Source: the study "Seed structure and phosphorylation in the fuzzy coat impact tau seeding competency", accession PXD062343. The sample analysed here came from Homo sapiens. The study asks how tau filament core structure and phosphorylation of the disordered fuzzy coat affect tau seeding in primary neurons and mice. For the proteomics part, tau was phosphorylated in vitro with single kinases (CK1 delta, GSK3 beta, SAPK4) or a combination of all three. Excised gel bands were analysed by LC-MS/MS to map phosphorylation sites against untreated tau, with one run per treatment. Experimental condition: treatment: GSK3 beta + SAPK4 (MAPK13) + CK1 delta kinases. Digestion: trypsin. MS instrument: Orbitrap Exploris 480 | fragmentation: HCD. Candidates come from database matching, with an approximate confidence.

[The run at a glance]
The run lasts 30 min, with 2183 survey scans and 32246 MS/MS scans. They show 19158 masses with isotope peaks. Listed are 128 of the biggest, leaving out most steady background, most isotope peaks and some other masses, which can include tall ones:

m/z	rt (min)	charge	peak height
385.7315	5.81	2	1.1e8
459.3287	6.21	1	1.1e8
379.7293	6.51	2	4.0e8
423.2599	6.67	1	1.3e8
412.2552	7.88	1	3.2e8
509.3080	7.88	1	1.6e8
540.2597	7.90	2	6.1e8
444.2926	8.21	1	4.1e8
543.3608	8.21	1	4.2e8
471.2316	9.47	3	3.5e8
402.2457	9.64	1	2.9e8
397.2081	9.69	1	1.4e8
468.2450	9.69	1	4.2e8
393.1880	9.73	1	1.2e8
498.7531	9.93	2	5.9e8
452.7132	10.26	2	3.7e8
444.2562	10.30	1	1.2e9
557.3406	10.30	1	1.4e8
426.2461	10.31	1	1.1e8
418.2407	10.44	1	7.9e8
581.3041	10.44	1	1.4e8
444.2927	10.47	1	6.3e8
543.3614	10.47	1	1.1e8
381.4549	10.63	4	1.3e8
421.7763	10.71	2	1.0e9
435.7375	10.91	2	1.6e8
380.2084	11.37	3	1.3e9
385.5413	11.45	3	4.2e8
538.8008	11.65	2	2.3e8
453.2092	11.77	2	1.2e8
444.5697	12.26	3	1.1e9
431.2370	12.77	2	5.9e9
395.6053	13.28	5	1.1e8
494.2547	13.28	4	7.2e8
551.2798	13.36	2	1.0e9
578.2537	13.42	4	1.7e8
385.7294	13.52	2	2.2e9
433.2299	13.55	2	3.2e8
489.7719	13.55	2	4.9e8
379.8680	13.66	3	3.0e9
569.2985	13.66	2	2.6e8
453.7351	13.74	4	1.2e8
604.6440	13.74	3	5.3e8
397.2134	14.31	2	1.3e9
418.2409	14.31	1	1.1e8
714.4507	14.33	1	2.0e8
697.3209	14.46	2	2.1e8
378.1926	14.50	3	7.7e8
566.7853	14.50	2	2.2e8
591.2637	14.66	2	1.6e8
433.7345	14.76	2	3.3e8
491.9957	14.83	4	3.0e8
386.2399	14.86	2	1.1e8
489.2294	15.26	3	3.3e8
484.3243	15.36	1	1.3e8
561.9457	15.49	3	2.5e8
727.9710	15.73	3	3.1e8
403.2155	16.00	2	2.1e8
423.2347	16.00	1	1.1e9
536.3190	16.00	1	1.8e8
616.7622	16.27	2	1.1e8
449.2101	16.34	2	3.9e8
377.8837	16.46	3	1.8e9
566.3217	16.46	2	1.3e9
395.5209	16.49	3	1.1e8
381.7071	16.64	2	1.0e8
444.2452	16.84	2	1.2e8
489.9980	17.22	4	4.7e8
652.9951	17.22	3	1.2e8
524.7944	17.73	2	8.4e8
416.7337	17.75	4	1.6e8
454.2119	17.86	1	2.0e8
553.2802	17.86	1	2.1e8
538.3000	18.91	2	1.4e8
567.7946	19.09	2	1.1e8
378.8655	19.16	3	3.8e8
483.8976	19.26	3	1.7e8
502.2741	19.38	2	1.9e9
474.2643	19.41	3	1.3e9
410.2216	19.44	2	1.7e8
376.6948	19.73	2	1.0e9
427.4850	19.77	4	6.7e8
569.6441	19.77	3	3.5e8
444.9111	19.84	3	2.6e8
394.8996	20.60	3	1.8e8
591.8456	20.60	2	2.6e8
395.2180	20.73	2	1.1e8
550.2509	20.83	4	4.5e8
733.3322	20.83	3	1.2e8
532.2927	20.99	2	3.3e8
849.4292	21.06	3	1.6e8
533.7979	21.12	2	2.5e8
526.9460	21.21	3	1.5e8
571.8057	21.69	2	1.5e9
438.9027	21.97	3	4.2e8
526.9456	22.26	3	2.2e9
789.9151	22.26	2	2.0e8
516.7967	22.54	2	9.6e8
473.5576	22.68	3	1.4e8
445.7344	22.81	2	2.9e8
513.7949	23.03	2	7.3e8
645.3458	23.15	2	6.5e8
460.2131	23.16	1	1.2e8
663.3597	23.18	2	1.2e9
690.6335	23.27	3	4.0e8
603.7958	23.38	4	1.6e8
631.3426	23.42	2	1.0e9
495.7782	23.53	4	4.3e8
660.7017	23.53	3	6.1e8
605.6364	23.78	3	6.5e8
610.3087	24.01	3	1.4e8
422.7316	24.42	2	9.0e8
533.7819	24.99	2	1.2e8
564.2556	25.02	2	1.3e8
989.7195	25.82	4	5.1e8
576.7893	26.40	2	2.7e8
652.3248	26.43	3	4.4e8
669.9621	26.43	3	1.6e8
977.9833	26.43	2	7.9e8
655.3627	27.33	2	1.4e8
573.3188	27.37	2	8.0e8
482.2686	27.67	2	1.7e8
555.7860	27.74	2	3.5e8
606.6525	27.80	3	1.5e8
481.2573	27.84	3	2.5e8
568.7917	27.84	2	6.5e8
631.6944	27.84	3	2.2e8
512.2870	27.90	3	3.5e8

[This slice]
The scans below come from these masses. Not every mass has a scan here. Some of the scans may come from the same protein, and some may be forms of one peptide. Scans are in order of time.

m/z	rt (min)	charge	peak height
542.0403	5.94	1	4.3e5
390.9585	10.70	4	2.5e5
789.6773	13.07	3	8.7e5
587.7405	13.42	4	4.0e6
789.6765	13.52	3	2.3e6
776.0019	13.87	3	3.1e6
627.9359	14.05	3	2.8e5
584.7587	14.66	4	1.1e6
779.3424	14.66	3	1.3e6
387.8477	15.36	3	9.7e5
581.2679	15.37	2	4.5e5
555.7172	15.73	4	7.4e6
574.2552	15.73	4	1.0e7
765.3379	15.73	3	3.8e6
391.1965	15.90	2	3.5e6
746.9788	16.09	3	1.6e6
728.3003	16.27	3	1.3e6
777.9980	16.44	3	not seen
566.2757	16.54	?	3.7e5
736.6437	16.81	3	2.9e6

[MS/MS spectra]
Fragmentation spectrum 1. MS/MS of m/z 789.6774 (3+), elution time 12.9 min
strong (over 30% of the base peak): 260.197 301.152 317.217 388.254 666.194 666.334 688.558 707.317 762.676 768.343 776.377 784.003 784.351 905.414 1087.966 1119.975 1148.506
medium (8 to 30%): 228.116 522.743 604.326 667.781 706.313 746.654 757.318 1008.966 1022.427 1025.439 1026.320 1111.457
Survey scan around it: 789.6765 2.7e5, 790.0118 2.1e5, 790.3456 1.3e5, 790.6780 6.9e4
What each peak is:
| m/z | ion |
|---|---|
| 260.197 | y2 |
| 317.217 | y3 |
| 388.254 | y4 |
| 604.326 | y6 |
| 776.377 | y8 |
| 905.414 | y9 |
| 1148.506 | y11 |
| 707.317 | y13^2 |
| 1119.975 | y20^2 |
| 301.152 | b2 |
| 706.313 | b6 |
| 667.781 | b11^2 |
| 1025.439 | y19-NH3^2 |
| 1087.966 | y20-CH4SO^2 |
| 1111.457 | y20-NH3^2 |
| 768.343 | precursor-CH4SO^3 |
| 784.003 | precursor-NH3^3 |
First choice: KD[+57.0215]QGGYTM[+15.9949]HQDQEGDTDAGLK
Reliability: very low
Next best: [+57.0215]-KDQGGYTM[+15.9949]HQDQEGDTDAGLK (very low); K[+57.0215]DQGGYTM[+15.9949]HQDQEGDTDAGLK (very low)
Same sequence; the site is what is uncertain.

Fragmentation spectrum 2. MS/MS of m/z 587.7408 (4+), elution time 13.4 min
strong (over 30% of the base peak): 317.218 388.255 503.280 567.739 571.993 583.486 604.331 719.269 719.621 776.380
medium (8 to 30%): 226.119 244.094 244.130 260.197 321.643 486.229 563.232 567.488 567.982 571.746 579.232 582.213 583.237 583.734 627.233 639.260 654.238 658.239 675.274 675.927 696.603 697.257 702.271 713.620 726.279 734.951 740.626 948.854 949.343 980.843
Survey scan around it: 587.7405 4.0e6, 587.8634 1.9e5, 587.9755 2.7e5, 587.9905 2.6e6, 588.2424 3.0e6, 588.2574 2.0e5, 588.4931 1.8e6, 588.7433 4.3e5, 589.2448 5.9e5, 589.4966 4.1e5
What each peak is:
| m/z | ion |
|---|---|
| 260.197 | y2 |
| 317.218 | y3 |
| 388.255 | y4 |
| 503.280 | y5 |
| 604.331 | y6 |
| 776.380 | y8 |
| 726.279 | y13^2 |
| 702.271 | y19^3 |
| 740.626 | y20^3 |
| 244.130 | b2 |
| 486.229 | b5 |
| 658.239 | b11^2 |
| 582.213 | b15^3 |
| 980.843 | b17^2 |
| 654.238 | b17^3 |
| 226.119 | b2-H2O |
| 583.237 | precursor-H2O^4 |
| 583.486 | precursor-NH3^4 |
| 244.094 | internal DQ |
| 583.734 | precursor-NH3^4 iso1 |
First choice: KDQGGYTM[+15.9949]HQDQEGDTDAGLK with a calcium ion in place of two protons (+37.947 Da) (unlocalised)
Reliability: fairly high

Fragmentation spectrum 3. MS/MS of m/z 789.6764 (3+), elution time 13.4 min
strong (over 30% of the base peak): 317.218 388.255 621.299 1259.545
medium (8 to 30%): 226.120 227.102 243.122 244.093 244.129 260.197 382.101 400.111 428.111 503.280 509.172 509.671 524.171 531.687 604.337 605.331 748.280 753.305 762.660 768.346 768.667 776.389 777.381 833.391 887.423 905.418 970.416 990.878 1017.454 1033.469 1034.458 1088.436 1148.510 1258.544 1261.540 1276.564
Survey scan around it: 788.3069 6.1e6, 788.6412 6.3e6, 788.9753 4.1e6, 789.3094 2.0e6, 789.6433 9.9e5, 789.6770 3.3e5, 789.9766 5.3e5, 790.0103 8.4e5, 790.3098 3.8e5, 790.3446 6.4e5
Relative to scan 2, the neutral mass is about 19.07 Da heavier. Recurring here: that scan's b2, y2, y3, y4, y5, y6 and y8.
What each peak is:
| m/z | ion |
|---|---|
| 260.197 | y2 |
| 317.218 | y3 |
| 388.255 | y4 |
| 503.280 | y5 |
| 604.337 | y6 |
| 776.389 | y8 |
| 905.418 | y9 |
| 1033.469 | y10 |
| 1148.510 | y11 |
| 1276.564 | y12 |
| 244.129 | b2 |
| 887.423 | y9-H2O |
| 1258.544 | y12-H2O |
| 1259.545 | y12-NH3 |
| 226.120 | b2-H2O |
| 227.102 | b2-NH3 |
| 768.346 | precursor-CH4SO^3 |
| 244.093 | internal DQ |
First choice: KDQGGYTM[+15.9949]H[+57.0215]QDQEGDTDAGLK
Reliability: low

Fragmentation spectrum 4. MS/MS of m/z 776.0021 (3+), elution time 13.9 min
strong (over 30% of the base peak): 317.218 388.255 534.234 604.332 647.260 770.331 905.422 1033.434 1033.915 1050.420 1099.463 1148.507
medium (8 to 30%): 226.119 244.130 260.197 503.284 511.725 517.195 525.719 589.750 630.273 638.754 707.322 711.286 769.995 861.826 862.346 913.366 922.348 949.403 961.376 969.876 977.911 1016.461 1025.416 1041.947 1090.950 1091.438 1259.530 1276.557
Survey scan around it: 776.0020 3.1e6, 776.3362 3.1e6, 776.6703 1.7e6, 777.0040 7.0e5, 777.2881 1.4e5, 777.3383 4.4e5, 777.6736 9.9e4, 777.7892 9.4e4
Against scan 2, the neutral mass is about 21.95 Da lighter. The peaks in common include scan 2's b2, y2, y3, y4, y5 and y6. Shifted by that mass, divided by the ion's charge: that scan's b11^2 to 647.260, b17^2 to 969.876.
What each peak is:
| m/z | ion |
|---|---|
| 260.197 | y2 |
| 317.218 | y3 |
| 388.255 | y4 |
| 503.284 | y5 |
| 604.332 | y6 |
| 905.422 | y9 |
| 1148.507 | y11 |
| 1276.557 | y12 |
| 707.322 | y13^2 |
| 949.403 | y17^2 |
| 977.911 | y18^2 |
| 1041.947 | y19^2 |
| 1099.463 | y20^2 |
| 244.130 | b2 |
| 913.366 | b8 |
| 1050.420 | b9 |
| 525.719 | b9^2 |
| 589.750 | b10^2 |
| 647.260 | b11^2 |
| 711.286 | b12^2 |
| 861.826 | b15^2 |
| 969.876 | b17^2 |
| 1033.915 | b19^2 |
| 1016.461 | y10-NH3 |
| 1259.530 | y12-NH3 |
| 630.273 | y12-NH3^2 |
| 1033.434 | y19-NH3^2 |
| 1090.950 | y20-NH3^2 |
| 226.119 | b2-H2O |
| 638.754 | b11-NH3^2 |
| 961.376 | b17-NH3^2 |
| 769.995 | precursor-H2O^3 |
| 770.331 | precursor-NH3^3 |
First choice: KDQGGYTM[+31.9898]HQDQEGDTDAGLK
Reliability: medium

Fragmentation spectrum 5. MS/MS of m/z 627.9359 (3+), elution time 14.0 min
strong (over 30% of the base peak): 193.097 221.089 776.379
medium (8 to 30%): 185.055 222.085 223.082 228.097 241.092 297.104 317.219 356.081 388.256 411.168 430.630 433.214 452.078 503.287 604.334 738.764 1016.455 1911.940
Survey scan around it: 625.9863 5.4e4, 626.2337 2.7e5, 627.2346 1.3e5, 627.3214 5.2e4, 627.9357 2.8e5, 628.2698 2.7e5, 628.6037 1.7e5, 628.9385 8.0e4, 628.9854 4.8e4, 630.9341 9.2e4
Compared with scan 2, this peptide measures about 466.15 Da lighter. Shared peaks include that scan's y3, y4, y5, y6 and y8.
What each peak is:
| m/z | ion |
|---|---|
| 317.219 | y3 |
| 388.256 | y4 |
| 503.287 | y5 |
| 604.334 | y6 |
| 776.379 | y8 |
| 221.089 | b2 |
| 1016.455 | y10-NH3 |
| 738.764 | b13-H2O^2 |
| 193.097 | a2 |
First choice: GYTM[+15.9949]HQDQEGDTDAGLK
Reliability: medium
Next best: GYTMH[+15.9949]QDQEGDTDAGLK (very low)
Same sequence; the site is what is uncertain.

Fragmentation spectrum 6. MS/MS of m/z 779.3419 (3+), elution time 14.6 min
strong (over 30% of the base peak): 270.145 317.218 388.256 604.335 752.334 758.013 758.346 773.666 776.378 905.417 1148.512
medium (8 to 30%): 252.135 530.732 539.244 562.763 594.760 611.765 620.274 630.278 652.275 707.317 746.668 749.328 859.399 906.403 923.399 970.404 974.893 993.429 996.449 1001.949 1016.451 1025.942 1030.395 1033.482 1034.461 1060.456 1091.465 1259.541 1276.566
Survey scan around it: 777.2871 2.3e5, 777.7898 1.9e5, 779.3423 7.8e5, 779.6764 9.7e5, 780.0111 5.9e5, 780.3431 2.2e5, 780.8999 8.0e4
Relative to scan 2, this peptide measures about 11.93 Da lighter. The peaks in common include that scan's y3, y4, y6 and y8. Shifted by that mass, divided by the ion's charge: scan 2's b11^2 to 652.275, b17^2 to 974.893.
What each peak is:
| m/z | ion |
|---|---|
| 317.218 | y3 |
| 388.256 | y4 |
| 604.335 | y6 |
| 776.378 | y8 |
| 905.417 | y9 |
| 1033.482 | y10 |
| 1148.512 | y11 |
| 1276.566 | y12 |
| 707.317 | y13^2 |
| 1091.465 | y20^2 |
| 270.145 | b2 |
| 923.399 | b8 |
| 1060.456 | b9 |
| 530.732 | b9^2 |
| 594.760 | b10^2 |
| 652.275 | b11^2 |
| 974.893 | b17^2 |
| 1016.451 | y10-NH3 |
| 1259.541 | y12-NH3 |
| 630.278 | y12-NH3^2 |
| 252.135 | b2-H2O |
| 758.346 | b7-H2O |
| 859.399 | b8-CH4SO |
| 1030.395 | b19-NH3^2 |
| 758.013 | precursor-CH4SO^3 |
| 773.666 | precursor-NH3^3 |
First choice: [+26.0157]-KDQGGYTM[+15.9949]HQDQEGDTDAGLK
Reliability: fairly high

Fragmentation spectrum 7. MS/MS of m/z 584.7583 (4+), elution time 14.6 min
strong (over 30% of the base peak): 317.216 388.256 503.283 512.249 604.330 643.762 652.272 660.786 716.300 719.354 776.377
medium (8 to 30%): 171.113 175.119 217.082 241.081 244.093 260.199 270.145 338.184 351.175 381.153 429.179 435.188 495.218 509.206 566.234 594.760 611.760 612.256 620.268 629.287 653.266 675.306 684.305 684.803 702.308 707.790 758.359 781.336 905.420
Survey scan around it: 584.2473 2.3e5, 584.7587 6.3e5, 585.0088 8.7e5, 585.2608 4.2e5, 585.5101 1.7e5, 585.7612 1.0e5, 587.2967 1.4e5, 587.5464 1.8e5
Same neutral mass as scan 6, in a different charge state and at about the same time. The peaks in common include that scan's b2, b10^2, b11^2, y3, y4, y6, y8 and y9.
What each peak is:
| m/z | ion |
|---|---|
| 260.199 | y2 |
| 317.216 | y3 |
| 388.256 | y4 |
| 503.283 | y5 |
| 604.330 | y6 |
| 719.354 | y7 |
| 776.377 | y8 |
| 905.420 | y9 |
| 270.145 | b2 |
| 512.249 | b5 |
| 675.306 | b6 |
| 594.760 | b10^2 |
| 652.272 | b11^2 |
| 435.188 | b11^3 |
| 716.300 | b12^2 |
| 351.175 | y7-H2O^2 |
| 495.218 | b5-NH3 |
| 643.762 | b11-NH3^2 |
| 707.790 | b12-NH3^2 |
| 171.113 | internal GL |
| 217.082 | internal DT |
| 244.093 | internal DQ |
| 381.153 | internal HQD |
First choice: [+26.0157]-KDQGGYTM[+15.9949]HQDQEGDTDAGLK
Reliability: medium

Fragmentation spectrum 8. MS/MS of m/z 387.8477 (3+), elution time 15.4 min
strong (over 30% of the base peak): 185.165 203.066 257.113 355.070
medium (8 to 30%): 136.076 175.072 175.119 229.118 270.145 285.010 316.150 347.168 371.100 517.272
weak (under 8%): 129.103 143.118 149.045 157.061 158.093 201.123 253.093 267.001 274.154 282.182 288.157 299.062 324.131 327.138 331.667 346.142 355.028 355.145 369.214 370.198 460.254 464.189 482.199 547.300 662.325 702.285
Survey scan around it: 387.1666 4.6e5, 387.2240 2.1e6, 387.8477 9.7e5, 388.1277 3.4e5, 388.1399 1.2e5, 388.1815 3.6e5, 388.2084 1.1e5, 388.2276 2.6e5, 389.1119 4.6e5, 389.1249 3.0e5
What each peak is:
| m/z | ion |
|---|---|
| 175.119 | y1 |
| 347.168 | y3 |
| 460.254 | y4 |
| 517.272 | y5 |
| 253.093 | b2 |
| 324.131 | b3 |
| 482.199 | b5 |
| 702.285 | b7 |
| 158.093 | y1-NH3 |
| 662.325 | y6-H2O |
| 331.667 | y6-H2O^2 |
| 464.189 | b5-H2O |
| 136.076 | Y immonium |
First choice: DHAGTYGLGDR
Reliability: high

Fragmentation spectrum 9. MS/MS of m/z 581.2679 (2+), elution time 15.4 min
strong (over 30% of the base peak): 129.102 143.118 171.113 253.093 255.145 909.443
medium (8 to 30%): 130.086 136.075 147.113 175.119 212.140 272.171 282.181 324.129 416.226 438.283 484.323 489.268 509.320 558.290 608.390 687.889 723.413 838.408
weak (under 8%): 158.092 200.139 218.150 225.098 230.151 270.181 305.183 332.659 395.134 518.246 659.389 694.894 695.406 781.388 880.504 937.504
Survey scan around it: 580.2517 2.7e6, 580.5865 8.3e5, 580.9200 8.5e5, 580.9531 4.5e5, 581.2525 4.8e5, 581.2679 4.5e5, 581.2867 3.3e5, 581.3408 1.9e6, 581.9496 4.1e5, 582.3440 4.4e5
Same neutral mass as scan 8, at another charge and at about the same time. Recurring here: scan 8's b2, b3 and y1.
What each peak is:
| m/z | ion |
|---|---|
| 175.119 | y1 |
| 781.388 | y7 |
| 838.408 | y8 |
| 909.443 | y9 |
| 253.093 | b2 |
| 324.129 | b3 |
| 158.092 | y1-NH3 |
| 225.098 | a2 |
| 136.075 | Y immonium |
First choice: DHAGTYGLGDR
Reliability: medium

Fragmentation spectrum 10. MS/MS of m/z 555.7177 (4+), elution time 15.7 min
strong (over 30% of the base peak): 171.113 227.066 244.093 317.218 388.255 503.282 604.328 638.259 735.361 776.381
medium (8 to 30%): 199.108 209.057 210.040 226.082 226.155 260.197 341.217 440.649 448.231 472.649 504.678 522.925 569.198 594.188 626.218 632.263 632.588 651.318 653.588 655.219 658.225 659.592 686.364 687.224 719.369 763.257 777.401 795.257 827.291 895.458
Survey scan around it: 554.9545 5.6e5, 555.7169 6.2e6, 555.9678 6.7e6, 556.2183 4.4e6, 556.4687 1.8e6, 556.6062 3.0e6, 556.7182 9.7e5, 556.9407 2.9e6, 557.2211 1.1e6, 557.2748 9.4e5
What each peak is: nothing assigned
First choice: unknown

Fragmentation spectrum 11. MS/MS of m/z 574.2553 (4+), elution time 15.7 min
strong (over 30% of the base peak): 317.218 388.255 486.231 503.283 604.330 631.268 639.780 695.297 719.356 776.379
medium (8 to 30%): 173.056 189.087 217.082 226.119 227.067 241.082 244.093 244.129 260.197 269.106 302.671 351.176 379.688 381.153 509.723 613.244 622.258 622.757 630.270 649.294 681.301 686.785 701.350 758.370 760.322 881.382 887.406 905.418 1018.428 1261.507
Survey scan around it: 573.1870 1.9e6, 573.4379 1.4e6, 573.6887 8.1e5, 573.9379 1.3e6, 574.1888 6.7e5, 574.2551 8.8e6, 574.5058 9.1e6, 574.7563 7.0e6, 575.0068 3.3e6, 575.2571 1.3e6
Against scan 6, this peptide measures about 42.01 Da lighter. The peaks in common include scan 6's y3, y4, y6, y8 and y9. Moved by the same mass, divided by the ion's charge: that scan's b8 to 881.382, b9^2 to 509.723, b11^2 to 631.268.
What each peak is:
| m/z | ion |
|---|---|
| 260.197 | y2 |
| 317.218 | y3 |
| 388.255 | y4 |
| 503.283 | y5 |
| 604.330 | y6 |
| 302.671 | y6^2 |
| 719.356 | y7 |
| 776.379 | y8 |
| 905.418 | y9 |
| 244.129 | b2 |
| 486.231 | b5 |
| 649.294 | b6 |
| 881.382 | b8 |
| 509.723 | b9^2 |
| 631.268 | b11^2 |
| 695.297 | b12^2 |
| 701.350 | y7-H2O |
| 351.176 | y7-H2O^2 |
| 758.370 | y8-H2O |
| 379.688 | y8-H2O^2 |
| 887.406 | y9-H2O |
| 630.270 | y12-NH3^2 |
| 226.119 | b2-H2O |
| 622.258 | b11-H2O^2 |
| 622.757 | b11-NH3^2 |
| 686.785 | b12-NH3^2 |
| 173.056 | internal GD |
| 189.087 | internal DT-CO |
| 217.082 | internal DT |
| 244.093 | internal DQ |
| 269.106 | internal MH |
| 381.153 | internal HQD |
First choice: KDQGGYTMHQDQEGDTDAGLK
Reliability: high

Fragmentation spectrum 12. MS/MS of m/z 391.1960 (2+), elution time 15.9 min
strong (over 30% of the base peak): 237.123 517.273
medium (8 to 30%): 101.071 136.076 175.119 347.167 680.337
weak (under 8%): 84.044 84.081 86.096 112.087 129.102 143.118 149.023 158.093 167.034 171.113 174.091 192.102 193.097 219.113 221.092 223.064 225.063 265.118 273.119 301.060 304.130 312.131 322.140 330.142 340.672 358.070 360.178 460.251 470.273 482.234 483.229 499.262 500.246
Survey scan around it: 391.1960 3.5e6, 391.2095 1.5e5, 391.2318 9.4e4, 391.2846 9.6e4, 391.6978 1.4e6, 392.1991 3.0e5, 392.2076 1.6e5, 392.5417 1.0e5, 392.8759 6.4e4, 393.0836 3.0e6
Compared with scan 8, the neutral mass is about 380.14 Da lighter. Shared peaks include scan 8's y1, y3, y4 and y5. Moved by the same mass: scan 8's b7 to 322.140 (b3 here).
What each peak is:
| m/z | ion |
|---|---|
| 175.119 | y1 |
| 347.167 | y3 |
| 460.251 | y4 |
| 517.273 | y5 |
| 680.337 | y6 |
| 340.672 | y6^2 |
| 265.118 | b2 |
| 322.140 | b3 |
| 158.093 | y1-NH3 |
| 273.119 | y2-NH3 |
| 330.142 | y3-NH3 |
| 499.262 | y5-H2O |
| 500.246 | y5-NH3 |
| 304.130 | b3-H2O |
| 237.123 | a2 |
| 143.118 | internal GL-CO |
| 171.113 | internal GL |
| 193.097 | internal YG-CO |
| 221.092 | internal YG |
| 86.096 | L/I immonium |
| 112.087 | R-NH3 immonium |
| 136.076 | Y immonium |
First choice: TYGLGDR
Reliability: high

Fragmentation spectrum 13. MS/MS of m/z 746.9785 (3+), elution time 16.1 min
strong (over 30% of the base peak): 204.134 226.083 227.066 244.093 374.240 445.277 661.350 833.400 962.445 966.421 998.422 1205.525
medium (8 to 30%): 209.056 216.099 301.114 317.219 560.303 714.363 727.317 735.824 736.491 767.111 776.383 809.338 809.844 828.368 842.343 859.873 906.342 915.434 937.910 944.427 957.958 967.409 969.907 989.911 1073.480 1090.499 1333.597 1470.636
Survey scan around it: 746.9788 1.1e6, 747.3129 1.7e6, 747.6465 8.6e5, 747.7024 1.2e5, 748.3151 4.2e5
What each peak is: nothing assigned
First choice: unknown

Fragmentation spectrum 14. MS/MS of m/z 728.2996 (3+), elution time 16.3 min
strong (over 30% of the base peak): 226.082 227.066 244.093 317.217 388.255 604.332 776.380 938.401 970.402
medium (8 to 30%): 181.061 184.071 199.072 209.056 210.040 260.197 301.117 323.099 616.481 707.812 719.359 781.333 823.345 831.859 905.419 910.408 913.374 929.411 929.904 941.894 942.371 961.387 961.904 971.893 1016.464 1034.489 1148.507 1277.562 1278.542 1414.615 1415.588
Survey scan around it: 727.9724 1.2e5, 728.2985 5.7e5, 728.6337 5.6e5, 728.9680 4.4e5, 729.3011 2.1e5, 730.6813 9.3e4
Against scan 11, this peptide measures about 111.12 Da lighter. The peaks in common include that scan's y2, y3, y4, y6, y7, y8 and y9.
What each peak is:
| m/z | ion |
|---|---|
| 260.197 | y2 |
| 317.217 | y3 |
| 388.255 | y4 |
| 604.332 | y6 |
| 719.359 | y7 |
| 776.380 | y8 |
| 905.419 | y9 |
| 1148.507 | y11 |
| 1277.562 | y12 |
| 1414.615 | y13 |
| 707.812 | y13^2 |
| 781.333 | y14^2 |
| 831.859 | y15^2 |
| 913.374 | y16^2 |
| 941.894 | y17^2 |
| 970.402 | y18^2 |
| 244.093 | b2 |
| 301.117 | b3 |
| 1016.464 | y10-NH3 |
| 823.345 | y15-NH3^2 |
| 938.401 | y18-CH4SO^2 |
| 961.387 | y18-H2O^2 |
| 961.904 | y18-NH3^2 |
| 226.082 | b2-H2O |
| 227.066 | b2-NH3 |
First choice: DQGGYTM[+15.9949]HQ[+0.9840]DQEGDTDAGLK
Reliability: fairly high

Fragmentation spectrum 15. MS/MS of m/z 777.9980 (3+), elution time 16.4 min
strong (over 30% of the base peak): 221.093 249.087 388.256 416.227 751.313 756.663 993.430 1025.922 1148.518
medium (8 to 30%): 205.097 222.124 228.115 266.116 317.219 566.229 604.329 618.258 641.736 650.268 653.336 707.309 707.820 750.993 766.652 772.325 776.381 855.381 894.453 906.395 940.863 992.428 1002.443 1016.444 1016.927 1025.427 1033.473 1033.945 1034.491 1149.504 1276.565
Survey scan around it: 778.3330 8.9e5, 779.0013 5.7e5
Against scan 6, this peptide measures about 4.03 Da lighter. Shared peaks include that scan's y3, y4, y6, y8, y10, y11, y12 and y13^2. Moved by the same mass, divided by the ion's charge: that scan's b2 to 266.116, b11^2 to 650.268.
What each peak is:
| m/z | ion |
|---|---|
| 317.219 | y3 |
| 388.256 | y4 |
| 604.329 | y6 |
| 776.381 | y8 |
| 1033.473 | y10 |
| 1148.518 | y11 |
| 1276.565 | y12 |
| 707.309 | y13^2 |
| 1033.945 | y19^2 |
| 266.116 | b2 |
| 772.325 | b7 |
| 650.268 | b11^2 |
| 1016.444 | y10-NH3 |
| 1025.427 | y19-NH3^2 |
| 249.087 | b2-NH3 |
| 992.428 | b9-CH4SO |
| 641.736 | b11-NH3^2 |
| 756.663 | precursor-CH4SO^3 |
| 221.093 | internal GY |
| 1025.922 | y19-NH3^2 iso1 |
First choice: KDQGGYTM[+15.9949]HQDQEGDTDAGLK plus a sodium ion in place of a proton (+21.982 Da), site not determined
Reliability: fairly high

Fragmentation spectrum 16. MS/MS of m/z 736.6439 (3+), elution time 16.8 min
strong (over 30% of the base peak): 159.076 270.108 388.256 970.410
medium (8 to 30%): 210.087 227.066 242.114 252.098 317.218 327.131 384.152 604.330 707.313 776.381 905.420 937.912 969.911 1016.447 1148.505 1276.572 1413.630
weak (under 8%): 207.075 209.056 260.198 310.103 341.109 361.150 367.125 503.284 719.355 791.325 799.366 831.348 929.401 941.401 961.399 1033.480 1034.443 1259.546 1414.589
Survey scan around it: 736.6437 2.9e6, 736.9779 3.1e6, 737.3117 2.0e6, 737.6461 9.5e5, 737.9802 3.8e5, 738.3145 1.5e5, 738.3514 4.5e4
Against scan 6, this peptide measures about 128.09 Da lighter. The peaks in common include that scan's y4, y6, y8, y9, y10, y11, y12 and y13^2.
What each peak is:
| m/z | ion |
|---|---|
| 260.198 | y2 |
| 317.218 | y3 |
| 388.256 | y4 |
| 503.284 | y5 |
| 604.330 | y6 |
| 719.355 | y7 |
| 776.381 | y8 |
| 905.420 | y9 |
| 1033.480 | y10 |
| 1148.505 | y11 |
| 1276.572 | y12 |
| 1413.630 | y13 |
| 707.313 | y13^2 |
| 831.348 | y15^2 |
| 941.401 | y17^2 |
| 969.911 | y18^2 |
| 270.108 | b2 |
| 327.131 | b3 |
| 384.152 | b4 |
| 1016.447 | y10-NH3 |
| 1259.546 | y12-NH3 |
| 937.912 | y18-CH4SO^2 |
| 961.399 | y18-NH3^2 |
| 252.098 | b2-H2O |
| 310.103 | b3-NH3 |
| 367.125 | b4-NH3 |
| 242.114 | a2 |
| 970.410 | y18^2 iso1 |
First choice: [+26.0157]-DQGGYTM[+15.9949]HQDQEGDTDAGLK
Reliability: fairly high

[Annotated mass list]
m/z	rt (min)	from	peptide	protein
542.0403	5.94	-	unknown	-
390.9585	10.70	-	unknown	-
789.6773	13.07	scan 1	KD[+57.0215]QGGYTM[+15.9949]HQDQEGDTDAGLK (only a guess)	MAPT, if the peptide is right
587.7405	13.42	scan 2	KDQGGYTM[+15.9949]HQDQEGDTDAGLK plus a calcium ion in place of two protons (+37.947 Da), site not determined	MAPT
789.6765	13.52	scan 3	KDQGGYTM[+15.9949]H[+57.0215]QDQEGDTDAGLK (uncertain)	MAPT, if the peptide is right
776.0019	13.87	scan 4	KDQGGYTM[+31.9898]HQDQEGDTDAGLK (uncertain)	MAPT, if the peptide is right
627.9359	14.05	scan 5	GYTM[+15.9949]HQDQEGDTDAGLK (site uncertain)	MAPT
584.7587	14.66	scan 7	[+26.0157]-KDQGGYTM[+15.9949]HQDQEGDTDAGLK (uncertain)	MAPT, if the peptide is right
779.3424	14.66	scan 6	[+26.0157]-KDQGGYTM[+15.9949]HQDQEGDTDAGLK	MAPT
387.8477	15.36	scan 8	DHAGTYGLGDR	MAPT
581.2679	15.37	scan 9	DHAGTYGLGDR (uncertain)	MAPT, if the peptide is right
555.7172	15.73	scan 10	unknown	-
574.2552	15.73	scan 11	KDQGGYTMHQDQEGDTDAGLK	MAPT
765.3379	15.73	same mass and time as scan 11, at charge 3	KDQGGYTMHQDQEGDTDAGLK	MAPT
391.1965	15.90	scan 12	TYGLGDR	MAPT
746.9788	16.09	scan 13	unknown	-
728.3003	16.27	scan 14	DQGGYTM[+15.9949]HQ[+0.9840]DQEGDTDAGLK	MAPT
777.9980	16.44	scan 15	KDQGGYTM[+15.9949]HQDQEGDTDAGLK with a sodium ion in place of a proton (+21.982 Da); the site is not settled	MAPT
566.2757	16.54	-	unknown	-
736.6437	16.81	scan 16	[+26.0157]-DQGGYTM[+15.9949]HQDQEGDTDAGLK	MAPT

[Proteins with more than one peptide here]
- Scans 2, 5, 6, 8, 11, 12, 14, 15 and 16: 5 peptides of Microtubule-associated protein tau (MAPT, P10636). These scans cover residues 13-44 of its 758 residues. Scans 1, 3, 4, 7 and 9 may belong here too.